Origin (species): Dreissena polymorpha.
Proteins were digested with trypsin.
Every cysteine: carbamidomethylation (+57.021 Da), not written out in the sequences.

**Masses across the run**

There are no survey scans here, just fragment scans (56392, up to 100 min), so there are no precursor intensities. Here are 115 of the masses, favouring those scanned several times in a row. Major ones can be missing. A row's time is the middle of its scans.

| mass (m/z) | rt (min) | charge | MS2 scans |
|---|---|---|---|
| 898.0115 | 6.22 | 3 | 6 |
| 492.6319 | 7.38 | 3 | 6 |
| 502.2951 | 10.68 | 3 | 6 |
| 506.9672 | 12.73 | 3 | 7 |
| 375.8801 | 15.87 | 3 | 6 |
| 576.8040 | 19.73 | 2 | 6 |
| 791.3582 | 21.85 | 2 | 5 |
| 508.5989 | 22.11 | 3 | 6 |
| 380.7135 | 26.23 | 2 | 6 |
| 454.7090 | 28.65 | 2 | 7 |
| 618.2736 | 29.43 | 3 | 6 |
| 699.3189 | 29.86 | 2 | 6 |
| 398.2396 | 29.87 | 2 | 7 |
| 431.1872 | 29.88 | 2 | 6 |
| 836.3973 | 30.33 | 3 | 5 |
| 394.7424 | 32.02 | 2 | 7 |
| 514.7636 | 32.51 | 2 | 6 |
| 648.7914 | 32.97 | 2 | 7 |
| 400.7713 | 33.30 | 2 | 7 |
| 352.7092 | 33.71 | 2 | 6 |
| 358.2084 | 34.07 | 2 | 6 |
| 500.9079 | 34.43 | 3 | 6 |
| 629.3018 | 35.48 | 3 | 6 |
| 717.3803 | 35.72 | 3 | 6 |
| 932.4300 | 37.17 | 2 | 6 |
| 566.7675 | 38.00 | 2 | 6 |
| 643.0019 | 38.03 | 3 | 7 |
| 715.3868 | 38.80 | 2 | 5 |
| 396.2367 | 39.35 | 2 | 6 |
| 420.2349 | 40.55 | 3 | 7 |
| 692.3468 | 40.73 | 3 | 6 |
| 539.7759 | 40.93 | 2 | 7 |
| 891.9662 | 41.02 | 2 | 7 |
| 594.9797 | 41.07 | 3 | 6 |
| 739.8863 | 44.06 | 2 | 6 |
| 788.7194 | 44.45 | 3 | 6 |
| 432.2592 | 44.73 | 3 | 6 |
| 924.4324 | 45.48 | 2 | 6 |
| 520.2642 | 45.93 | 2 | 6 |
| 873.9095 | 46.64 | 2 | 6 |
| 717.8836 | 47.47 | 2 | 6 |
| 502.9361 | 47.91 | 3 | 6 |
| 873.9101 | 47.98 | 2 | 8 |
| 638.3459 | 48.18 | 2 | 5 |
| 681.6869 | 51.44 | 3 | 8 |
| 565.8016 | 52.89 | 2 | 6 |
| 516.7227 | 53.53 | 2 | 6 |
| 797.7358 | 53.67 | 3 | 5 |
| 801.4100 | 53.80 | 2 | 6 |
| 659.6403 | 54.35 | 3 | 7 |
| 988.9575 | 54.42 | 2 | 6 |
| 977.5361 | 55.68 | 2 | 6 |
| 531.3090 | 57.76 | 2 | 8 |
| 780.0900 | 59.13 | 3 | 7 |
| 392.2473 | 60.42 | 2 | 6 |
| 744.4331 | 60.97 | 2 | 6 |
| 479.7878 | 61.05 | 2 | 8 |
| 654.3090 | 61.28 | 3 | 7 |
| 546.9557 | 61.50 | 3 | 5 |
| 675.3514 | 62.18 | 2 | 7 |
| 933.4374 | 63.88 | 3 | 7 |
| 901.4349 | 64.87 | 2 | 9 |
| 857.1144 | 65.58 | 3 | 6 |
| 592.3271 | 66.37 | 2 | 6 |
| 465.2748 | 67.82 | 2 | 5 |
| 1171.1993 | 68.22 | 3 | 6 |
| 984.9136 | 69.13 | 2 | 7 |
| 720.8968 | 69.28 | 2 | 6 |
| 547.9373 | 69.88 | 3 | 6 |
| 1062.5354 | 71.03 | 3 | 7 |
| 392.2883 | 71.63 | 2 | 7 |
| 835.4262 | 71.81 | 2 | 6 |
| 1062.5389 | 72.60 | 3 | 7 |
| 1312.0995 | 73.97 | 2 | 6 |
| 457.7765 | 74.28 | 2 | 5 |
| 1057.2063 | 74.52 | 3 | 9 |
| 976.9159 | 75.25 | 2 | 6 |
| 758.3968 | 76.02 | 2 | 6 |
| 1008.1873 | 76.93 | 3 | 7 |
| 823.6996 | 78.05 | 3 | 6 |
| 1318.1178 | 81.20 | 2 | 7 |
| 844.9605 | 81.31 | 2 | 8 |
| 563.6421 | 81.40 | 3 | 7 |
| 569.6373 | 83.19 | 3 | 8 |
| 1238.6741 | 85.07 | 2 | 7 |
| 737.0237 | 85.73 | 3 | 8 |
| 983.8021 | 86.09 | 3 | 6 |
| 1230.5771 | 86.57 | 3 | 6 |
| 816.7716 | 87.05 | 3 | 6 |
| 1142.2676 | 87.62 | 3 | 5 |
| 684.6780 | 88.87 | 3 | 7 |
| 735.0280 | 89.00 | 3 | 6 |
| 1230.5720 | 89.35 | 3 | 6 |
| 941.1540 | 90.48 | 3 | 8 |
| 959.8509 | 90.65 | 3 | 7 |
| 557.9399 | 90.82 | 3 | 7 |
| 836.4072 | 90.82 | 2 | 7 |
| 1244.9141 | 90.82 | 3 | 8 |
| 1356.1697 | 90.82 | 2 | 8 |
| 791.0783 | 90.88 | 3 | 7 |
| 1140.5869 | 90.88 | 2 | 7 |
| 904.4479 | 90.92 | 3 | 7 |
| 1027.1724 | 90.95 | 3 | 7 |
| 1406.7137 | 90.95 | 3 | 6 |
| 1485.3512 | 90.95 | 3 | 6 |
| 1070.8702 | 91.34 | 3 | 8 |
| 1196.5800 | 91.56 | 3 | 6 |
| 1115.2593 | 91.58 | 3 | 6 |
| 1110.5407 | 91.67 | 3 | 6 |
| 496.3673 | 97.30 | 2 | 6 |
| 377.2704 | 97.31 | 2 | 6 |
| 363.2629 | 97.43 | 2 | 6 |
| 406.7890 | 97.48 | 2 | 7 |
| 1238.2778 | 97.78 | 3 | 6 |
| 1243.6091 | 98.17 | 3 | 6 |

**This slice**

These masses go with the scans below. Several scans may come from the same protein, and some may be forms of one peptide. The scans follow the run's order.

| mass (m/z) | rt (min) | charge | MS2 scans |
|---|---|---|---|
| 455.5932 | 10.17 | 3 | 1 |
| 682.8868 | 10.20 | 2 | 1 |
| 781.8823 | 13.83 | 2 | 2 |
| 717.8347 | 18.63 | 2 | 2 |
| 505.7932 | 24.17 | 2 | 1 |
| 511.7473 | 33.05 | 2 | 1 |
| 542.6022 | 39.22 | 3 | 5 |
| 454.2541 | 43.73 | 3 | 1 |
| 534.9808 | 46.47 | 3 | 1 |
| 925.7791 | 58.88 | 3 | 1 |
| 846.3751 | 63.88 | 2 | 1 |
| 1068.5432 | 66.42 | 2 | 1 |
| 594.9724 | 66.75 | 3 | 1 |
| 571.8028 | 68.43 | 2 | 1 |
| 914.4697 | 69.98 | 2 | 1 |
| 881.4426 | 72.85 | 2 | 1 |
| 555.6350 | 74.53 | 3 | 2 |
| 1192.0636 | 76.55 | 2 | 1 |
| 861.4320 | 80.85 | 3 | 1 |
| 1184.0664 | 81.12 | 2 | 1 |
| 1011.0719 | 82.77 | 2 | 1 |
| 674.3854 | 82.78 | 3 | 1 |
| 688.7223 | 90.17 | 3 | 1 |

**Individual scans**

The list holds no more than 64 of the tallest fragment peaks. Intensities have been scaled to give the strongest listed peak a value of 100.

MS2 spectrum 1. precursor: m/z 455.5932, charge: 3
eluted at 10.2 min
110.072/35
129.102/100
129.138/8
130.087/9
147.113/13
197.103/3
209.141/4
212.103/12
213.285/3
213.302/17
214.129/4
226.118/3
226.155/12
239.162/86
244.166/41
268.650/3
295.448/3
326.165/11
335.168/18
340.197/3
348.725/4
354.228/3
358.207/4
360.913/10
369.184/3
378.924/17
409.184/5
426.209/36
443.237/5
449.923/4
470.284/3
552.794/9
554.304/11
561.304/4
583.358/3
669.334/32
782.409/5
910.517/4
Ion assignments: y1 +K (147.113); y2 +P (244.166); y3 +N (358.207); y5 +KP (583.358); y6^2+ +L (348.725); y8^2+ +KD (470.284); b2 +RG (214.129); b4 +PD (426.209); b5 +K (554.304); b6 +D (669.334); b6^2+ (335.168); b7 +L (782.409); b8 +K (910.517); b10^2+ +PN (561.304); y1-H2O (129.102); y1-NH3 (130.087); y2-H2O (226.155); y3-H2O (340.197); b2-NH3 (197.103); b4-NH3 (409.184); b5-H2O^2+ (268.650); b6-H2O^2+ (326.165); b10-NH3^2+ (552.794); p-NH3^3+ (449.923); internal PN (212.103)
Best match: RGPDKDLKPNPK (99%)
Source protein: Uncharacterized protein (DPMN_097163, A0A9D4LA25)

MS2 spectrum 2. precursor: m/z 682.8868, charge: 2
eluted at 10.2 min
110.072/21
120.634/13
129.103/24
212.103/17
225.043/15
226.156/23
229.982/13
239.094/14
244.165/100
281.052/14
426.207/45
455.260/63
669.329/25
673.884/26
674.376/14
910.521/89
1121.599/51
Same neutral mass as scan 1, in a different charge state and at about the same time. Shared peaks include scan 1's b4, b6, b8 and y2.
Ion assignments: y2 +PK (244.165); y4 +PN (455.260); b4 (426.207); b6 +KD (669.329); b8 +LK (910.521); b10 +PN (1121.599); y1-H2O (129.103); y2-H2O (226.156); p-H2O^2+ (673.884); p-NH3^2+ (674.376); internal PN (212.103)
Best match: RGPDKDLKPNPK (90%)
Source protein: Uncharacterized protein (DPMN_097163, A0A9D4LA25)

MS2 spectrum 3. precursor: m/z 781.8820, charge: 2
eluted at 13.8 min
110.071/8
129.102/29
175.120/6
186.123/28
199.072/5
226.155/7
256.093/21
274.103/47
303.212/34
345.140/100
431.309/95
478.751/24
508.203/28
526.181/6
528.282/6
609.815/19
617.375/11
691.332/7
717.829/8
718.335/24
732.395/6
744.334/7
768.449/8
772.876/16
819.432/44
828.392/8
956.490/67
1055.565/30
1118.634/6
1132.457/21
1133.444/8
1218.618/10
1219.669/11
Ion assignments: y2 +RK (303.212); y3 +K (431.309); y5 +AD (617.375); y6 +D (732.395); y7 +S (819.432); y8 +H (956.490); y8^2+ (478.751); y9 +V (1055.565); y9^2+ (528.282); y10 +Y (1218.618); y10^2+ (609.815); b3 +(ac)-SSG (274.103); b4 +A (345.140); b5 +Y (508.203); b7 +VH (744.334); b11 (1132.457); y1-H2O (129.102); b2-H2O (199.072); b3-H2O (256.093); p-H2O^2+ (772.876); H immonium (110.071)
Best match: (ac)-SSGAYVHSDADKRK (99%)
Source protein: Alpha-1,4 glucan phosphorylase (DPMN_089212, A0A9D4KVJ3)

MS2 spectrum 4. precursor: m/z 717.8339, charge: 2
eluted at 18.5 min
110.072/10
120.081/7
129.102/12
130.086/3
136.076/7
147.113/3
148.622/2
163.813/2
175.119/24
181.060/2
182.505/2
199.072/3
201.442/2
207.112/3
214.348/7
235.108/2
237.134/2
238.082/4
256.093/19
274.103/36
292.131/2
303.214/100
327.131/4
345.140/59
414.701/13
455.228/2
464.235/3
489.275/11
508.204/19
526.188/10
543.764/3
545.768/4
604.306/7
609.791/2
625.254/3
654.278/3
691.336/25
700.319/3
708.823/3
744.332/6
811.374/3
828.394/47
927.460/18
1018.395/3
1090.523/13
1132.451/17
Against scan 3, the neutral mass is about 128.10 Da lighter. Recurring here: scan 3's b3, b4, b5, b7 and b11. Shifted by that mass: that scan's y2 to 175.119 (y1 here), y3 to 303.214 (y2 here), y5 to 489.275 (y4 here), y6 to 604.306 (y5 here), y7 to 691.336 (y6 here).
Ion assignments: y1 +R (175.119); y2 +K (303.214); y4 +AD (489.275); y5 +D (604.306); y6 +S (691.336); y7 +H (828.394); y7^2+ (414.701); y8 +V (927.460); y8^2+ (464.235); y9 +Y (1090.523); y9^2+ (545.768); y11^2+ +GA (609.791); b3 +(ac)-SSG (274.103); b4 +A (345.140); b5 +Y (508.204); b7 +VH (744.332); b11 (1132.451); y7-NH3 (811.374); y8-H2O^2+ (455.228); b2-H2O (199.072); b3-H2O (256.093); b4-H2O (327.131); p-H2O^2+ (708.823); internal AY-CO (207.112); internal AY (235.108); internal VH (237.134); internal GAY (292.131); H immonium (110.072); Y immonium (136.076)
Best match: (ac)-SSGAYVHSDADKR (99%)
Source protein: Alpha-1,4 glucan phosphorylase (DPMN_089212, A0A9D4KVJ3)

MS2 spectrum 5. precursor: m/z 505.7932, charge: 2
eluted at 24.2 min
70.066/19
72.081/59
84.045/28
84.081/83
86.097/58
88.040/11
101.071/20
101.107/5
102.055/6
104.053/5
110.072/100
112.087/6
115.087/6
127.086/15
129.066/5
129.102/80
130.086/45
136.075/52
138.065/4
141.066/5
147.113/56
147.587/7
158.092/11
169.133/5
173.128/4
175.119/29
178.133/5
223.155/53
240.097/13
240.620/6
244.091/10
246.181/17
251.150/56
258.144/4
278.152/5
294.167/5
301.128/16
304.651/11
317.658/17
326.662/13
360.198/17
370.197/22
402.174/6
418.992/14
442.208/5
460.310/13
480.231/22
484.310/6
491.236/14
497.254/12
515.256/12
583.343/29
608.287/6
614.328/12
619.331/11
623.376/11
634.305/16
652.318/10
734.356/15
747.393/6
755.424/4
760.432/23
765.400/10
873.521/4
Ion assignments: y1 +K (147.113); y2 +V (246.181); y4 +TL (460.310); y5 +Y (623.376); y6 +H (760.432); y7 +L (873.521); b2 +HL (251.150); b5 +HYT (652.318); b5^2+ (326.662); b6 +L (765.400); y1-H2O (129.102); y1-NH3 (130.086); b3-H2O (370.197); b5-H2O (634.305); b5-H2O^2+ (317.658); b6-H2O (747.393); a2 (223.155); internal HY (301.128); internal HYT (402.174); internal LHYT (515.256); V immonium (72.081); K-NH3 immonium (84.081); L/I immonium (86.097); K immonium (101.107); H immonium (110.072); Y immonium (136.075)
Best match: HLHYTLVK (99%)
Source protein: Alpha-1,4 glucan phosphorylase (DPMN_089212, A0A9D4KVJ3)

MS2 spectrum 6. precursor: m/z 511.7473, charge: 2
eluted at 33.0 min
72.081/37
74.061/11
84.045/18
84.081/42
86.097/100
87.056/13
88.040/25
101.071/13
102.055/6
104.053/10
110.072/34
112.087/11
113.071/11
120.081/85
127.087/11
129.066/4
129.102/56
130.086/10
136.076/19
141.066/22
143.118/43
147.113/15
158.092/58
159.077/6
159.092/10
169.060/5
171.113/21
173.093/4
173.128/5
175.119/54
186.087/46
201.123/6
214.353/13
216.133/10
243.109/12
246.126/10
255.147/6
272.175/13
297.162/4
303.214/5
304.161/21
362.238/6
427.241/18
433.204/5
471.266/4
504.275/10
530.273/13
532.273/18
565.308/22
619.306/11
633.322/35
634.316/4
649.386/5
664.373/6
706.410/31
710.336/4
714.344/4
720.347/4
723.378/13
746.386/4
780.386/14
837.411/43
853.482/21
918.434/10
Ion assignments: y1 +R (175.119); y2 +E (304.161); y3 +E (433.204); y4 +V (532.273); y5 +T (633.322); y6 +F (780.386); y7 +G (837.411); b2 +NA (186.087); b3 +G (243.109); b2-NH3 (169.060); a1 (87.056); a2 (158.092); V immonium (72.081); T immonium (74.061); E-H2O immonium (84.045); E immonium (102.055); R-NH3 immonium (112.087); F immonium (120.081)
Best match: NAGFTVEER (99%)
Source protein: DNA-(apurinic or apyrimidinic site) endonuclease (DPMN_041028, A0A9D4HVQ8)
Likely interfering peptide: LGEREEVTDESLR (3+, m/z 511.59): b2 (171.113); y4 (504.275); y5 (619.306); b6 (714.344); y6 (720.347)

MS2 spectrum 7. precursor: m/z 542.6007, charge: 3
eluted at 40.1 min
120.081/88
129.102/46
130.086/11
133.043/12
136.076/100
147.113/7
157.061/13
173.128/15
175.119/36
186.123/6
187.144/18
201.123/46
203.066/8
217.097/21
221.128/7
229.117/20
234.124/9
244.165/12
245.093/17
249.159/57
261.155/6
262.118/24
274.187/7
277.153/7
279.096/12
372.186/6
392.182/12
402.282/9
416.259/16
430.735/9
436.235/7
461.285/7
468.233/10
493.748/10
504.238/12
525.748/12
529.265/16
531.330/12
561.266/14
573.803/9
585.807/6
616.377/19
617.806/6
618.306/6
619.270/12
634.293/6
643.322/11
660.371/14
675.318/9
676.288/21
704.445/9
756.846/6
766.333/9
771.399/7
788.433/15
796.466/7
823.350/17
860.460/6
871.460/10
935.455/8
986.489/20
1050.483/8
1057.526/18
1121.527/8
Ion assignments: y1 +R (175.119); y4 +GIA (416.259); y6 +SL (616.377); y8 +PM(ox) (860.460); y8^2+ (430.735); b2 +SD (203.066); b7 (766.333); y8-CH4SO (796.466); Y immonium (136.076)
Best match: SDTGKYNPM(ox)SLGIAR (90%)
Source protein: Uncharacterized protein (DPMN_097163, A0A9D4LA25)

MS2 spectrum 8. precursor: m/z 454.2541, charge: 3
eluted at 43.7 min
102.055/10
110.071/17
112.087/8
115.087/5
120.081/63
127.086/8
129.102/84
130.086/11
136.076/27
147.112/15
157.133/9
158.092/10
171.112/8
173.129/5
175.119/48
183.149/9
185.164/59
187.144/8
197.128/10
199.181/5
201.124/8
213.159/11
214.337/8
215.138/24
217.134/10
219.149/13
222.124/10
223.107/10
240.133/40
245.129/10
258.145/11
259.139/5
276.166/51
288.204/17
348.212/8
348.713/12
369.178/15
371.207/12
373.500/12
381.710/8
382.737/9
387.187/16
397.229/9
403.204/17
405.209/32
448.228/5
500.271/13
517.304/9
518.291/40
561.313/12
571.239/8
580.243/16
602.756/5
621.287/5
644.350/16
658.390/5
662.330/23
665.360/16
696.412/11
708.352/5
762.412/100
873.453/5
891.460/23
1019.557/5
Ion assignments: y1 +R (175.119); y2 +T (276.166); y3 +E (405.209); y4 +L (518.291); y5 +F (665.360); y6 +P (762.412); y6^2+ (381.710); y7 +E (891.460); y8 +K (1019.557); b2 +VL (213.159); y1-NH3 (158.092); y2-NH3 (259.139); y7-H2O (873.453); a2 (185.164); internal PF-CO (217.134); internal EK-H2O (240.133); internal PF (245.129); internal EK (258.145); internal EKE-H2O (369.178); internal EKE (387.187); internal LEKE (500.271); E immonium (102.055); R-NH3 immonium (112.087); F immonium (120.081)
Best match: VLEKEPFLETR (99%)
Source protein: Uncharacterized protein (DPMN_097163, A0A9D4LA25)

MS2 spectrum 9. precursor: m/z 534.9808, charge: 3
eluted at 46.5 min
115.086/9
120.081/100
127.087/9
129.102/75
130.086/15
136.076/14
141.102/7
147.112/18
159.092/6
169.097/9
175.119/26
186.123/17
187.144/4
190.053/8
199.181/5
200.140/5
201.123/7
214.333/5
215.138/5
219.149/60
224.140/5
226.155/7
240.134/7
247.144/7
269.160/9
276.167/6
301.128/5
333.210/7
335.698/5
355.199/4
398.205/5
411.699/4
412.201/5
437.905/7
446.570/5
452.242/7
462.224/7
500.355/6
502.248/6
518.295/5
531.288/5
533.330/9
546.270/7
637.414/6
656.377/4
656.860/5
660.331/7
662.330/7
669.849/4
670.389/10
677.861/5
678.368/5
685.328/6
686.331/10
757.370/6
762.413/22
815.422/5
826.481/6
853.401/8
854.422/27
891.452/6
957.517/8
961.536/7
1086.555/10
Ion assignments: y1 +R (175.119); y2 +T (276.167); y4 +LE (518.295); y6 +PF (762.413); y7 +E (891.452); internal KEP (355.199); F immonium (120.081)
Best match: IKVLEKEPFLETR picked at isotope +1 (70%); or something unlisted (30%)
Source protein: Uncharacterized protein (DPMN_097163, A0A9D4LA25), if the peptide is right

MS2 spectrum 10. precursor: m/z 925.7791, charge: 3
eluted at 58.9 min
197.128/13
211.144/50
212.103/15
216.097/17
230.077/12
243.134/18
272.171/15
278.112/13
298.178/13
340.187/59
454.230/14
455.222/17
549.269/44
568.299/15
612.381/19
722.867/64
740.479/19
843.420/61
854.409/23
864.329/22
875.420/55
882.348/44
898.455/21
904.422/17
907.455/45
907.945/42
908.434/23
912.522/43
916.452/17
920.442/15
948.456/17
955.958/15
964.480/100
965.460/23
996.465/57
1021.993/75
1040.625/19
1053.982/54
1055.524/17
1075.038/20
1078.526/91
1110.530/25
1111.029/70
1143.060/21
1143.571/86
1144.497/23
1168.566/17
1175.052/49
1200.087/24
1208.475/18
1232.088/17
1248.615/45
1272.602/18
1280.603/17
Ion assignments: y2 +PR (272.171); y9^2+ (549.269); y12^2+ +PLH (722.867); y15^2+ +GM(ox)T (875.420); y17^2+ +NQ (996.465); y18^2+ +D (1053.982); y19^2+ +L (1110.530); y20^2+ +E (1175.052); b3 +GAS (216.097); y15-CH4SO^2+ (843.420); y19-CH4SO^2+ (1078.526); internal SPL (298.178); internal PLE (340.187); internal PLELD (568.299); y19^2+ isotope (1111.029)
Best match: GASPLELDNQGM(ox)TPLHYACFAGRPR picked at isotope +1 (90%)
Source protein: Uncharacterized protein (DPMN_097163, A0A9D4LA25)

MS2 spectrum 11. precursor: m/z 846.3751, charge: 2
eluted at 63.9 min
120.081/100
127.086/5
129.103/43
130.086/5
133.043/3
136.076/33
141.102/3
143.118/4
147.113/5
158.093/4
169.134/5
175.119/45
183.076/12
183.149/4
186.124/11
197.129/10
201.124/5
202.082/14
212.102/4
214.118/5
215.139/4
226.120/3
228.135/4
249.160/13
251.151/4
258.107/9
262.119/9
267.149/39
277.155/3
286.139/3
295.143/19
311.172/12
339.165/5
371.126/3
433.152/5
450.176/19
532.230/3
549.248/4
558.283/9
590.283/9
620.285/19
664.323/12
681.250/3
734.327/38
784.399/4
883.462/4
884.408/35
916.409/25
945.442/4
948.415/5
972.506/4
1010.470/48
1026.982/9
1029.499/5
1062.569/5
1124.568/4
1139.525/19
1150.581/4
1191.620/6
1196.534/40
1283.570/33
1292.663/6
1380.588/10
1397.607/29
Ion assignments: y1 +R (175.119); y3 +CD (450.176); y4 +V (549.248); y5 +A (620.285); y6 +N (734.327); y8 +YI (1010.470); y9 +E (1139.525); y10 +G (1196.534); y11 +S (1283.570); y12 +N (1397.607); b2 +FF (295.143); y1-NH3 (158.093); y3-NH3 (433.152); y12-NH3 (1380.588); a2 (267.149); internal NS (202.082); internal IN (228.135); internal YI-CO (249.160); internal FN (262.119); internal YI (277.155); F immonium (120.081); C(cam) immonium (133.043); Y immonium (136.076)
Best match: FFNSGEYINAVCDR (99%)
Source protein: Alpha-1,4 glucan phosphorylase (DPMN_089212, A0A9D4KVJ3)

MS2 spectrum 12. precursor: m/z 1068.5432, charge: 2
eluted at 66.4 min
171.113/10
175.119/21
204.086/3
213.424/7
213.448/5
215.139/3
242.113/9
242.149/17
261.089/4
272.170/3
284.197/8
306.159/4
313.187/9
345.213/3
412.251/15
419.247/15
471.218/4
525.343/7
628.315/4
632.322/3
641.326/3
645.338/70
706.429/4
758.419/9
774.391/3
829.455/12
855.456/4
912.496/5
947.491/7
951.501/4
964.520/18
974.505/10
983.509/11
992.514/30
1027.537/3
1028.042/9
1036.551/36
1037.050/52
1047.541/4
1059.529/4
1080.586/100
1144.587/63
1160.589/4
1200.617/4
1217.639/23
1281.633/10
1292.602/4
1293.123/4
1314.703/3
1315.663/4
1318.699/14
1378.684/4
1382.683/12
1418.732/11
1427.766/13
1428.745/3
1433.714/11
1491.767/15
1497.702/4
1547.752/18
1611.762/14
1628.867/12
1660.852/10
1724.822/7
Ion assignments: y1 +R (175.119); y2 +M (306.159); y3 +L (419.247); y5 +PE (645.338); y6 +I (758.419); y7 +A (829.455); y9 +AM(ox) (1047.541); y10 +P (1144.587); y11 +H (1281.633); y11^2+ (641.326); y12 +T (1382.683); y13 +D (1497.702); y14 +N (1611.762); y15 +L (1724.822); y17^2+ +IQ (983.509); b2 +VA (171.113); b3 +I (284.197); b4 +Q (412.251); b5 +L (525.343); b8 +NDT (855.456); b9 +H (992.514); b11 +PA (1160.589); b13 +M(ox)A (1378.684); b14 +I (1491.767); y5-NH3 (628.315); y8-CH4SO (912.496); y10-CH4SO (1080.586); y11-CH4SO (1217.639); y11-H2O^2+ (632.322); y12-CH4SO (1318.699); y13-CH4SO (1433.714); y15-CH4SO (1660.852); y17-CH4SO^2+ (951.501); b9-H2O (974.505); b14-CH4SO (1427.766); a9 (964.520); p-CH4SO^2+ (1036.551); p-H2O^2+ (1059.529); internal IQ (242.149); internal AIQ (313.187); internal QLND (471.218); p-CH4SO^2+ isotope (1037.050)
Best match: VAIQLNDTHPAM(ox)AIPELMR (90%)
Source protein: Alpha-1,4 glucan phosphorylase (DPMN_089212, A0A9D4KVJ3)

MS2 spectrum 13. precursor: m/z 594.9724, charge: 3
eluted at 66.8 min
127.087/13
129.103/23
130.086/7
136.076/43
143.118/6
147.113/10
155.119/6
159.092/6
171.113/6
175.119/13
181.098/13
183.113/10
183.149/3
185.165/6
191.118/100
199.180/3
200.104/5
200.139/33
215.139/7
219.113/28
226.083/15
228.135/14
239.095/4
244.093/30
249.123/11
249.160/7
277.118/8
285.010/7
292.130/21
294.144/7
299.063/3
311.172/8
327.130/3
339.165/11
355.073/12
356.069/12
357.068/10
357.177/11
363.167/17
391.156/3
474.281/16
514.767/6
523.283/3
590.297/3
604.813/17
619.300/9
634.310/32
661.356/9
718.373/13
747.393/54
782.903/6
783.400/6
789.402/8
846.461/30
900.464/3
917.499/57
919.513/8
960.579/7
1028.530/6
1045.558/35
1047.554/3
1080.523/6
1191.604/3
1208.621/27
Ion assignments: y1 +K (147.113); y4 +GNR (474.281); y5 +C (634.310); y6 +L (747.393); y7 +V (846.461); y8 +A (917.499); y9 +Q (1045.558); y9^2+ (523.283); y10 +Y (1208.621); y10^2+ (604.813); y11^2+ +I (661.356); y12^2+ +N (718.373); y13^2+ +E (782.903); b2 +AF (219.113); y1-H2O (129.103); y1-NH3 (130.086); y9-NH3 (1028.530); y9-NH3^2+ (514.767); y10-NH3 (1191.604); a2 (191.118); internal AV-CO (143.118); internal AV (171.113); internal QA (200.104); internal NI-CO (200.139); internal EN-H2O (226.083); internal NI (228.135); internal EN (244.093); internal FE-CO (249.123); internal FE (277.118); internal YQ (292.130); internal ENI-H2O (339.165); internal ENI (357.177); internal YQA (363.167); Y immonium (136.076); y13^2+ isotope (783.400)
Best match: AFENIYQAVLCGNRK (99%)
Source protein: Uncharacterized protein (DPMN_097163, A0A9D4LA25)

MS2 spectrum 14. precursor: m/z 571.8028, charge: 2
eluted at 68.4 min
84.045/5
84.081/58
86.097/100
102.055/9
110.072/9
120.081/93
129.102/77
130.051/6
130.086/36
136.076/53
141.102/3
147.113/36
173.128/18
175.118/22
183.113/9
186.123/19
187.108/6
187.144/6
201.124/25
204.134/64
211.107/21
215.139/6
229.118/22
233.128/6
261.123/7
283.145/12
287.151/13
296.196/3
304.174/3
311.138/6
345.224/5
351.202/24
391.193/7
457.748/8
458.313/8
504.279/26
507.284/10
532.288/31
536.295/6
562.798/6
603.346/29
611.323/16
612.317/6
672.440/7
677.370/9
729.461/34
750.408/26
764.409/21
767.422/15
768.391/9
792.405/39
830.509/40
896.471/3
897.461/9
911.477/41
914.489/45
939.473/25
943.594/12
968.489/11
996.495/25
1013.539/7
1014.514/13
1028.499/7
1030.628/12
Ion assignments: y1 +R (175.118); y3 +SE (391.193); y4 +L (504.279); y5 +V (603.346); y6 +F (750.408); y8 +DY (1028.499); b2 +LD (229.118); b2-H2O (211.107); a2 (201.124); E-H2O immonium (84.045); L/I immonium (86.097); E immonium (102.055); F immonium (120.081); Y immonium (136.076)
Best match: LDYFVLSER picked at isotope +1 (95%)
Source protein: DNA-(apurinic or apyrimidinic site) endonuclease (DPMN_041028, A0A9D4HVQ8)

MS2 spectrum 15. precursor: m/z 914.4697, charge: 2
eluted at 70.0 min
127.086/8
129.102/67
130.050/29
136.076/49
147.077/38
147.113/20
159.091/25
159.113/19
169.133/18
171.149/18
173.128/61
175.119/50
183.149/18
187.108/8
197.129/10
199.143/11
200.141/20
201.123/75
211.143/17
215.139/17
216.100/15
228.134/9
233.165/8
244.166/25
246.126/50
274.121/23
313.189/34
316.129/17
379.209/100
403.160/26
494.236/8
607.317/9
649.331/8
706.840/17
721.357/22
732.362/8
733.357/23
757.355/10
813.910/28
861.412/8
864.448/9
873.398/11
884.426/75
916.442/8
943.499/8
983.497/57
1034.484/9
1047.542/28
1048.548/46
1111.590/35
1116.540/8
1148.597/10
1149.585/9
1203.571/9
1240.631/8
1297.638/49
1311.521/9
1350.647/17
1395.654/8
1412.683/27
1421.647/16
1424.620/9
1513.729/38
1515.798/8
Ion assignments: y1 +R (175.119); y3 +GF (379.209); y4 +D (494.236); y5 +L (607.317); y6 +N (721.357); y7 +Y (884.426); y8 +V (983.497); y9 +K (1111.590); y10 +E (1240.631); y11^2+ +G (649.331); y12 +D (1412.683); y12^2+ (706.840); y13 +T (1513.729); y14^2+ +L (813.910); b2 +SL (201.123); y12-NH3 (1395.654); a2 (173.128); internal LT-H2O (197.129); internal NL-CO (200.141); internal LT (215.139); internal NL (228.134); Y immonium (136.076)
Best match: SLLTDGEKVYNLDGFR picked at isotope +1 (99%)
Source protein: Uncharacterized protein (DPMN_097163, A0A9D4LA25)

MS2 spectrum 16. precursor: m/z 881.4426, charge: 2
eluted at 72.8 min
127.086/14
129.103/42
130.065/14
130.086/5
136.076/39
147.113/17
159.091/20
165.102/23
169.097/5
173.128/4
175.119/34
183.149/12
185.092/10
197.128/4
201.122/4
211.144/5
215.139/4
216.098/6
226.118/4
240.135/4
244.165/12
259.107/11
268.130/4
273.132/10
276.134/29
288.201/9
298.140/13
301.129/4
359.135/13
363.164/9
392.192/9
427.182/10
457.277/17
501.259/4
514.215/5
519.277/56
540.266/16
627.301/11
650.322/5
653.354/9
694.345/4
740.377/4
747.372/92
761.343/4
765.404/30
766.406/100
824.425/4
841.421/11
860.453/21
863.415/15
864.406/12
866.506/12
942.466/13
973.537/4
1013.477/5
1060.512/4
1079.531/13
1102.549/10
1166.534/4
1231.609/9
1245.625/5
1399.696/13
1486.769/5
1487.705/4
Ion assignments: y1 +K (147.113); y5 (519.277); y6 +M (650.322); y7 +P (747.372); y8 +I (860.453); y9 +L (973.537); y11 +EE (1231.609); y13 +PA (1399.696); y14 +S (1486.769); b2 +FQ (276.134); b3 +S (363.164); y1-H2O (129.103); y1-NH3 (130.086); y5-H2O (501.259); b2-NH3 (259.107); internal PAE (298.140); internal PAEE (427.182); internal PAEEL (540.266); internal PAEELI (653.354)
Best match: FQSPAEELIPMPSTSK (99%)
Source protein: Uncharacterized protein (DPMN_097163, A0A9D4LA25)

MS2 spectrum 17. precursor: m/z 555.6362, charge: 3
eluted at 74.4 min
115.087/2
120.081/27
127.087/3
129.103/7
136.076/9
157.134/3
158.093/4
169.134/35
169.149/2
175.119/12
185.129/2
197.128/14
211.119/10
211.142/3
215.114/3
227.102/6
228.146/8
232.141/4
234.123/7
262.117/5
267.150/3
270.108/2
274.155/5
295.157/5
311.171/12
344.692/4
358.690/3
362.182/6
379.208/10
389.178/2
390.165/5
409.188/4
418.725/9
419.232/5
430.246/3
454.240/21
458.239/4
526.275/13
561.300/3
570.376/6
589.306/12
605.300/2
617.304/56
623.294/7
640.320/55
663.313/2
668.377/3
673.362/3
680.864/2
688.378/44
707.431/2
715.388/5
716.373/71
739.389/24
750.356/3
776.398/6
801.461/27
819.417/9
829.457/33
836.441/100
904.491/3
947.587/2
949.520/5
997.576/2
Ion assignments: y1 +R (175.119); y2 +G (232.141); y3 +F (379.208); y4 +F (526.275); y5 +N (640.320); y6 +V (739.389); y7 +P (836.441); y7^2+ (418.725); y8 +L (949.520); b2 +AR (228.146); b4 +PE (454.240); b5 +Y (617.304); b6 +V (716.373); b6^2+ (358.690); b7 +L (829.457); y1-NH3 (158.093); y2-NH3 (215.114); y3-NH3 (362.182); y5-NH3 (623.294); y7-NH3 (819.417); b2-NH3 (211.119); a5 (589.306); a6 (688.378); a7 (801.461); internal PV-CO (169.134); internal PV (197.128); internal LP (211.142); internal PE (227.102); internal NF-CO (234.123); internal NF (262.117); internal PVN (311.171); internal PEY (390.165); internal NFF (409.188); internal PVNF (458.239); F immonium (120.081); Y immonium (136.076)
Best match: ARPEYVLPVNFFGR (99%)
Source protein: Alpha-1,4 glucan phosphorylase (DPMN_089212, A0A9D4KVJ3)

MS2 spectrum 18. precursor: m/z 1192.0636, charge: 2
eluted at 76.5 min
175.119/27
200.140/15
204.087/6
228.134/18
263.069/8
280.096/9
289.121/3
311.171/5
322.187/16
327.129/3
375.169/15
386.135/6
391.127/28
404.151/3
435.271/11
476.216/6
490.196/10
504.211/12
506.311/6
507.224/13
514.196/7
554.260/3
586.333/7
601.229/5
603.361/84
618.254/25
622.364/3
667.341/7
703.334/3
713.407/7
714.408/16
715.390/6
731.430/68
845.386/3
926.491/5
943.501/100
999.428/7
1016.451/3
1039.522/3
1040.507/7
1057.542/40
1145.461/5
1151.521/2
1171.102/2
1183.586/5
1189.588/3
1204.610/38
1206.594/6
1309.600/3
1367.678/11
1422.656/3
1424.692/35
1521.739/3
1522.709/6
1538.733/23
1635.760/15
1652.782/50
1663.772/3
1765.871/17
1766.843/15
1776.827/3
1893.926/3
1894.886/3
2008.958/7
Ion assignments: y1 +R (175.119); y2 +F (322.187); y3 +L (435.271); y4 +A (506.311); y5 +P (603.361); y6 +Q (731.430); y8 +PD (943.501); y9 +N (1057.542); y10 +F (1204.610); y11 +Y (1367.678); y12 +G (1424.692); y13 +N (1538.733); y14 +N (1652.782); y15 +I (1765.871); y16 +Q (1893.926); y17 +D (2008.958); b2 +NI (228.134); b3 +M(ox) (375.169); b4 +D (490.196); b5 +Q (618.254); b7 +IN (845.386); b9 +NG (1016.451); y5-NH3 (586.333); y9-H2O (1039.522); y9-NH3 (1040.507); y14-NH3 (1635.760); b3-CH4SO (311.171); b5-CH4SO (554.260); b5-NH3 (601.229); b6-CH4SO (667.341); b9-NH3 (999.428); a2 (200.140); internal M(ox)D (263.069); internal NPD (327.129); internal M(ox)DQ (391.127); internal IM(ox)DQ (504.211)
Best match: NIM(ox)DQINNGYFNPDQPALFR (99%)
Source protein: a variant or close relative of Alpha-1,4 glucan phosphorylase (DPMN_089212, A0A9D4KVJ3)

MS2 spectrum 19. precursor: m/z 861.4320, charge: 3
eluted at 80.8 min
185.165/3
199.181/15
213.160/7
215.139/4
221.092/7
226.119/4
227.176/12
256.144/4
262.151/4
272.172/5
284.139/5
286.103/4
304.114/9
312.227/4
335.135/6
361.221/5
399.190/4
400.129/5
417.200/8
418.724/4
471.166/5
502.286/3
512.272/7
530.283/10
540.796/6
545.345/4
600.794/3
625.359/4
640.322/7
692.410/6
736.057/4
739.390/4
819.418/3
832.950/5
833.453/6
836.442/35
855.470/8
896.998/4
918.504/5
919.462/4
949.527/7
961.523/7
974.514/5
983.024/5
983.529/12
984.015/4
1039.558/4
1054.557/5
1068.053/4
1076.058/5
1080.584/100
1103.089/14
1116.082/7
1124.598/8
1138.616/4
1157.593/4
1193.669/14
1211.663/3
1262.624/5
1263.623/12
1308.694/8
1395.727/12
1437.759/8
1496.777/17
Against scan 17, this peptide measures about 917.39 Da heavier. Shared peaks include that scan's y5, y6, y7, y7^2+ and y8.
Ion assignments: y5 (640.322); y6 +V (739.390); y7 +P (836.442); y7^2+ (418.724); y8 +L (949.527); y10 +YV (1211.663); y12 +PE (1437.759); y14^2+ +AR (832.950); y15^2+ +K(carb) (918.504); y16^2+ +E (983.024); y17^2+ +W (1076.058); y18^2+ +P (1124.598); b2 +YG (221.092); b3 +N (335.135); y7-NH3 (819.418); y16-NH3^2+ (974.514); y18-NH3^2+ (1116.082); y14^2+ isotope (833.453); y16^2+ isotope (983.529)
Best match: YGNPWEK(carb)ARPEYVLPVNFFGR (90%)
Source protein: Alpha-1,4 glucan phosphorylase (DPMN_089212, A0A9D4KVJ3)

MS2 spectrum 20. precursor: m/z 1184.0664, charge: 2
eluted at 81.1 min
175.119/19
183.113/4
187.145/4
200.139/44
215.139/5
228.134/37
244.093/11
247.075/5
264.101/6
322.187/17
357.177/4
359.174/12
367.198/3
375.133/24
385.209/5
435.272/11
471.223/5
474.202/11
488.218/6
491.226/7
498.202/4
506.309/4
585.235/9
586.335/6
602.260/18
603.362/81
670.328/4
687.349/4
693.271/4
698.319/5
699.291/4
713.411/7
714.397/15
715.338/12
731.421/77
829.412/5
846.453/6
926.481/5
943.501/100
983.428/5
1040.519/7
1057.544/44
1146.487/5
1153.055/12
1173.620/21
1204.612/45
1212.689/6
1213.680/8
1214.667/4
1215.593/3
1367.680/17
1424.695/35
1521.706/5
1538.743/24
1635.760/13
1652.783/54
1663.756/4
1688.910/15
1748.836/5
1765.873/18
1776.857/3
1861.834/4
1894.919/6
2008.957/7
Against scan 18, the neutral mass is about 15.99 Da lighter. Shared peaks include scan 18's y9, y10, y11, y12, y13, y14, y15 and y17. Moved by the same mass: that scan's b3 to 359.174, b4 to 474.202, b5 to 602.260.
Ion assignments: y1 +R (175.119); y2 +F (322.187); y3 +L (435.272); y4 +A (506.309); y5 +P (603.362); y6 +Q (731.421); y7 +D (846.453); y8 +P (943.501); y9 +N (1057.544); y10 +F (1204.612); y11 +Y (1367.680); y12 +G (1424.695); y13 +N (1538.743); y14 +N (1652.783); y15 +I (1765.873); y17 +DQ (2008.957); b2 +NI (228.134); b3 +M (359.174); b4 +D (474.202); b5 +Q (602.260); b6 +I (715.338); b16 (1861.834); y5-NH3 (586.335); y6-NH3 (714.397); y8-NH3 (926.481); y9-NH3 (1040.519); y14-NH3 (1635.760); y15-NH3 (1748.836); b5-NH3 (585.235); b6-NH3 (698.319); b9-NH3 (983.428); b10-NH3 (1146.487); a2 (200.139); a6 (687.349); internal DQ (244.093); internal MD (247.075); internal DQI (357.177); internal MDQ (375.133); internal DQIN (471.223); internal IMDQ (488.218)
Best match: NIMDQINNGYFNPDQPALFR (99%)
Source protein: a variant or close relative of Alpha-1,4 glucan phosphorylase (DPMN_089212, A0A9D4KVJ3)

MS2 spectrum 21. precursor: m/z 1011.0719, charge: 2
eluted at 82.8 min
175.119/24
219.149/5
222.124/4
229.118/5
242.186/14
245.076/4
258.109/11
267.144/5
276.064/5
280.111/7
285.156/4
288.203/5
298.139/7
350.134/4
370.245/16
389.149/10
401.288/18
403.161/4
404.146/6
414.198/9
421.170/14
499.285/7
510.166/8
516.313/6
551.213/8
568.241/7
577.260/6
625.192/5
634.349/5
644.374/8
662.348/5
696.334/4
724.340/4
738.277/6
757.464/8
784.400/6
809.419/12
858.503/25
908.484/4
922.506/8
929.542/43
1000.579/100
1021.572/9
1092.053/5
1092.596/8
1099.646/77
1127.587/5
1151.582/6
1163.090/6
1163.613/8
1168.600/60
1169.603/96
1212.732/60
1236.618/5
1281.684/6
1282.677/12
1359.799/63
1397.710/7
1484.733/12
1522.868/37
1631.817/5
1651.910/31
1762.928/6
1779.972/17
Ion assignments: y1 +R (175.119); y2 +I (288.203); y3 +I (401.288); y4 +D (516.313); y5 +Q (644.374); y6 +L (757.464); y7 +T (858.503); y8 +A (929.542); y9 +A (1000.579); y10 +V (1099.646); y11 +L (1212.732); y12 +F (1359.799); y13 +Y (1522.868); y14 +E (1651.910); y15 +Q (1779.972); b2 +LK (242.186); b3 +Q (370.245); b4 +E (499.285); b5 +Y (662.348); b6 +F (809.419); b7 +L (922.506); b8 +V (1021.572); b9 +A (1092.596); y15-NH3 (1762.928); internal QE (258.109); internal QEY-H2O (403.161); internal QEY (421.170); internal QEYF (568.241)
Best match: LKQEYFLVAATLQDIIR (99%)
Source protein: Alpha-1,4 glucan phosphorylase (DPMN_089212, A0A9D4KVJ3)
Likely interfering peptide: IDCFSDIPTSVYGEFLR (2+, m/z 1009.98): b2 (229.118); b3 (389.149); b6 (738.277); y6 (784.400); y10 (1168.600); y11 (1281.684)

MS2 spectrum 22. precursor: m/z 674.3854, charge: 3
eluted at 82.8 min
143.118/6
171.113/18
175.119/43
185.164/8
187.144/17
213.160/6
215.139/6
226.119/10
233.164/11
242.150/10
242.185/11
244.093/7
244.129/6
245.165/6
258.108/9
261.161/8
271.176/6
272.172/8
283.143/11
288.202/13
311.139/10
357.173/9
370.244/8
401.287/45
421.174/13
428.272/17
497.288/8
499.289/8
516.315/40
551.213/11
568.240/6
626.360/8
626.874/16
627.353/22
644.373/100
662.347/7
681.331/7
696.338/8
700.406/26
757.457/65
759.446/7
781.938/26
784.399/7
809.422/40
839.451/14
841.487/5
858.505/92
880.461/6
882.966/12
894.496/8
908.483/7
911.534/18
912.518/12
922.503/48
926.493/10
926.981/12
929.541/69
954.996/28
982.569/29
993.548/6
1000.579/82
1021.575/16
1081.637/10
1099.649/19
The same neutral mass as scan 21, at another charge and at about the same time. Recurring here: scan 21's y3, y4, y5, y6, y7, y8, y9 and y10.
Ion assignments: y1 +R (175.119); y2 +I (288.202); y3 +I (401.287); y4 +D (516.315); y5 +Q (644.373); y6 +L (757.457); y7 +T (858.505); y8 +A (929.541); y9 +A (1000.579); y10 +V (1099.649); b2 +LK (242.185); b3 +Q (370.244); b4 +E (499.289); b5 +Y (662.347); b6 +F (809.422); b7 +L (922.503); b8 +V (1021.575); y2-NH3 (271.176); y5-H2O (626.360); y8-H2O (911.534); y8-NH3 (912.518); y9-H2O (982.569); y10-H2O (1081.637); internal VA-CO (143.118); internal VA (171.113); internal LV-CO (185.164); internal TL-CO (187.144); internal LV (213.160); internal TL (215.139); internal AAT-H2O (226.119); internal FL-CO (233.164); internal LQ (242.150); internal QD (244.093); internal AAT (244.129); internal QE (258.108); internal FL (261.161); internal YF-CO (283.143); internal YF (311.139); internal QEY (421.174); internal QEYF (568.240)
Best match: LKQEYFLVAATLQDIIR (99%)
Source protein: Alpha-1,4 glucan phosphorylase (DPMN_089212, A0A9D4KVJ3)

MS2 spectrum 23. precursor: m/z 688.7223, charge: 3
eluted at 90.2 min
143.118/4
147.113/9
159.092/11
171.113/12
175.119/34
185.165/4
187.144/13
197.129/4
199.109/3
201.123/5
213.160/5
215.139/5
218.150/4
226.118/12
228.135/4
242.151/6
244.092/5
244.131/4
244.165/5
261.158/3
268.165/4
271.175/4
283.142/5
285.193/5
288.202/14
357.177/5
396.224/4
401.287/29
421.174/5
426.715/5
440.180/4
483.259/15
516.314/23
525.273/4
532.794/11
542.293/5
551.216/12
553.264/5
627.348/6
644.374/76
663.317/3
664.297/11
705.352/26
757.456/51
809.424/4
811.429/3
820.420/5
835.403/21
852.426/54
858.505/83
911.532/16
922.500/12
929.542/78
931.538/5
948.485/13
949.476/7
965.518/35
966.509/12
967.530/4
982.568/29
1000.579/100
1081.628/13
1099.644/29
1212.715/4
Against scan 22, the neutral mass is about 43.01 Da heavier. The peaks in common include that scan's y3, y4, y5, y6, y7, y8, y9 and y10. Shifted by that mass: scan 22's b2 to 285.193, b4 to 542.293, b5 to 705.352, b6 to 852.426, b7 to 965.518.
Ion assignments: y1 +R (175.119); y2 +I (288.202); y3 +I (401.287); y4 +D (516.314); y5 +Q (644.374); y6 +L (757.456); y7 +T (858.505); y8 +A (929.542); y9 +A (1000.579); y10 +V (1099.644); y11 +L (1212.715); b2 +(carb)-LK (285.193); b4 +QE (542.293); b5 +Y (705.352); b6 +F (852.426); b6^2+ (426.715); b7 +L (965.518); b7^2+ (483.259); b8^2+ +V (532.794); y2-NH3 (271.175); y5-NH3 (627.348); y8-H2O (911.532); y9-H2O (982.568); y10-H2O (1081.628); b2-NH3 (268.165); b3-NH3 (396.224); b4-NH3 (525.273); b6-NH3 (835.403); b7-NH3 (948.485); internal VA-CO (143.118); internal VA (171.113); internal LV-CO (185.165); internal TL-CO (187.144); internal TL-H2O (197.129); internal LV (213.160); internal TL (215.139); internal AAT-H2O (226.118); internal LQ (242.151); internal QD (244.092); internal AAT (244.131); internal FL (261.158); internal LQD (357.177); internal QEY (421.174); internal EYF (440.180); internal EYFL (553.264)
Best match: (carb)-LKQEYFLVAATLQDIIR (75%); or LK(carb)QEYFLVAATLQDIIR (10%)
The doubt is over which residue is modified.
Source protein: Alpha-1,4 glucan phosphorylase (DPMN_089212, A0A9D4KVJ3)

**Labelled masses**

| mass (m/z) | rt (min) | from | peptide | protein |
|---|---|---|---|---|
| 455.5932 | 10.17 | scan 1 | RGPDKDLKPNPK | Uncharacterized protein (A0A9D4LA25) |
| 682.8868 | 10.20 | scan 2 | RGPDKDLKPNPK | Uncharacterized protein (A0A9D4LA25) |
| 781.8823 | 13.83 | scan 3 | (ac)-SSGAYVHSDADKRK | Alpha-1,4 glucan phosphorylase (A0A9D4KVJ3) |
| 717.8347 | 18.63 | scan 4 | (ac)-SSGAYVHSDADKR | Alpha-1,4 glucan phosphorylase (A0A9D4KVJ3) |
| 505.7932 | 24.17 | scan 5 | HLHYTLVK | Alpha-1,4 glucan phosphorylase (A0A9D4KVJ3) |
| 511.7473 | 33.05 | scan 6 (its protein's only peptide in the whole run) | NAGFTVEER | DNA-(apurinic or apyrimidinic site) endonuclease (A0A9D4HVQ8) (rests on one peptide) |
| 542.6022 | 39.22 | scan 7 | SDTGKYNPM(ox)SLGIAR | Uncharacterized protein (A0A9D4LA25) |
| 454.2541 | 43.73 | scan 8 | VLEKEPFLETR | Uncharacterized protein (A0A9D4LA25) |
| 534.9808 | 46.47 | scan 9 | IKVLEKEPFLETR picked at isotope +1 (uncertain) | Uncharacterized protein (A0A9D4LA25), if the peptide is right |
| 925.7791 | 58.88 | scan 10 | GASPLELDNQGM(ox)TPLHYACFAGRPR picked at isotope +1 | Uncharacterized protein (A0A9D4LA25) |
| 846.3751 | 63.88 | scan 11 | FFNSGEYINAVCDR | Alpha-1,4 glucan phosphorylase (A0A9D4KVJ3) |
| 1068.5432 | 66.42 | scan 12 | VAIQLNDTHPAM(ox)AIPELMR | Alpha-1,4 glucan phosphorylase (A0A9D4KVJ3) |
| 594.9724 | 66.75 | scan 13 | AFENIYQAVLCGNRK | Uncharacterized protein (A0A9D4LA25) |
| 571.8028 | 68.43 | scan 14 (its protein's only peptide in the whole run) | LDYFVLSER picked at isotope +1 | DNA-(apurinic or apyrimidinic site) endonuclease (A0A9D4HVQ8) (rests on one peptide) |
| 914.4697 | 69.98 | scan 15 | SLLTDGEKVYNLDGFR picked at isotope +1 | Uncharacterized protein (A0A9D4LA25) |
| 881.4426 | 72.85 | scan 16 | FQSPAEELIPMPSTSK | Uncharacterized protein (A0A9D4LA25) |
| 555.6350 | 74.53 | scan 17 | ARPEYVLPVNFFGR | Alpha-1,4 glucan phosphorylase (A0A9D4KVJ3) |
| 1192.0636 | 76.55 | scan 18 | NIM(ox)DQINNGYFNPDQPALFR | a variant or close relative of Alpha-1,4 glucan phosphorylase (A0A9D4KVJ3) |
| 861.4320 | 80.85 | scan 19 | YGNPWEK(carb)ARPEYVLPVNFFGR | Alpha-1,4 glucan phosphorylase (A0A9D4KVJ3) |
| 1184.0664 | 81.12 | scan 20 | NIMDQINNGYFNPDQPALFR | a variant or close relative of Alpha-1,4 glucan phosphorylase (A0A9D4KVJ3) |
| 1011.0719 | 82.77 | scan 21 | LKQEYFLVAATLQDIIR | Alpha-1,4 glucan phosphorylase (A0A9D4KVJ3) |
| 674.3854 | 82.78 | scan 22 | LKQEYFLVAATLQDIIR | Alpha-1,4 glucan phosphorylase (A0A9D4KVJ3) |
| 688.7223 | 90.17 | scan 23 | (carb)-LKQEYFLVAATLQDIIR (site uncertain) | Alpha-1,4 glucan phosphorylase (A0A9D4KVJ3) |

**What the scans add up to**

- Scans 1, 2, 7, 8, 10, 13, 15 and 16: 7 peptides of Uncharacterized protein (DPMN_097163, A0A9D4LA25). These scans cover residues 60-75, 251-262, 265-275, 304-319, 367-381, 444-458 and 563-587 of its 613 residues. Scan 9 may belong here too.
- Scans 3, 4, 5, 11, 12, 17, 18, 19, 20, 21, 22 and 23: 9 peptides of Alpha-1,4 glucan phosphorylase (DPMN_089212, A0A9D4KVJ3) or of its close relatives.
- Scans 6 and 14: 2 peptides of DNA-(apurinic or apyrimidinic site) endonuclease (DPMN_041028, A0A9D4HVQ8). These scans cover residues 266-274 and 318-326 of its 355 residues.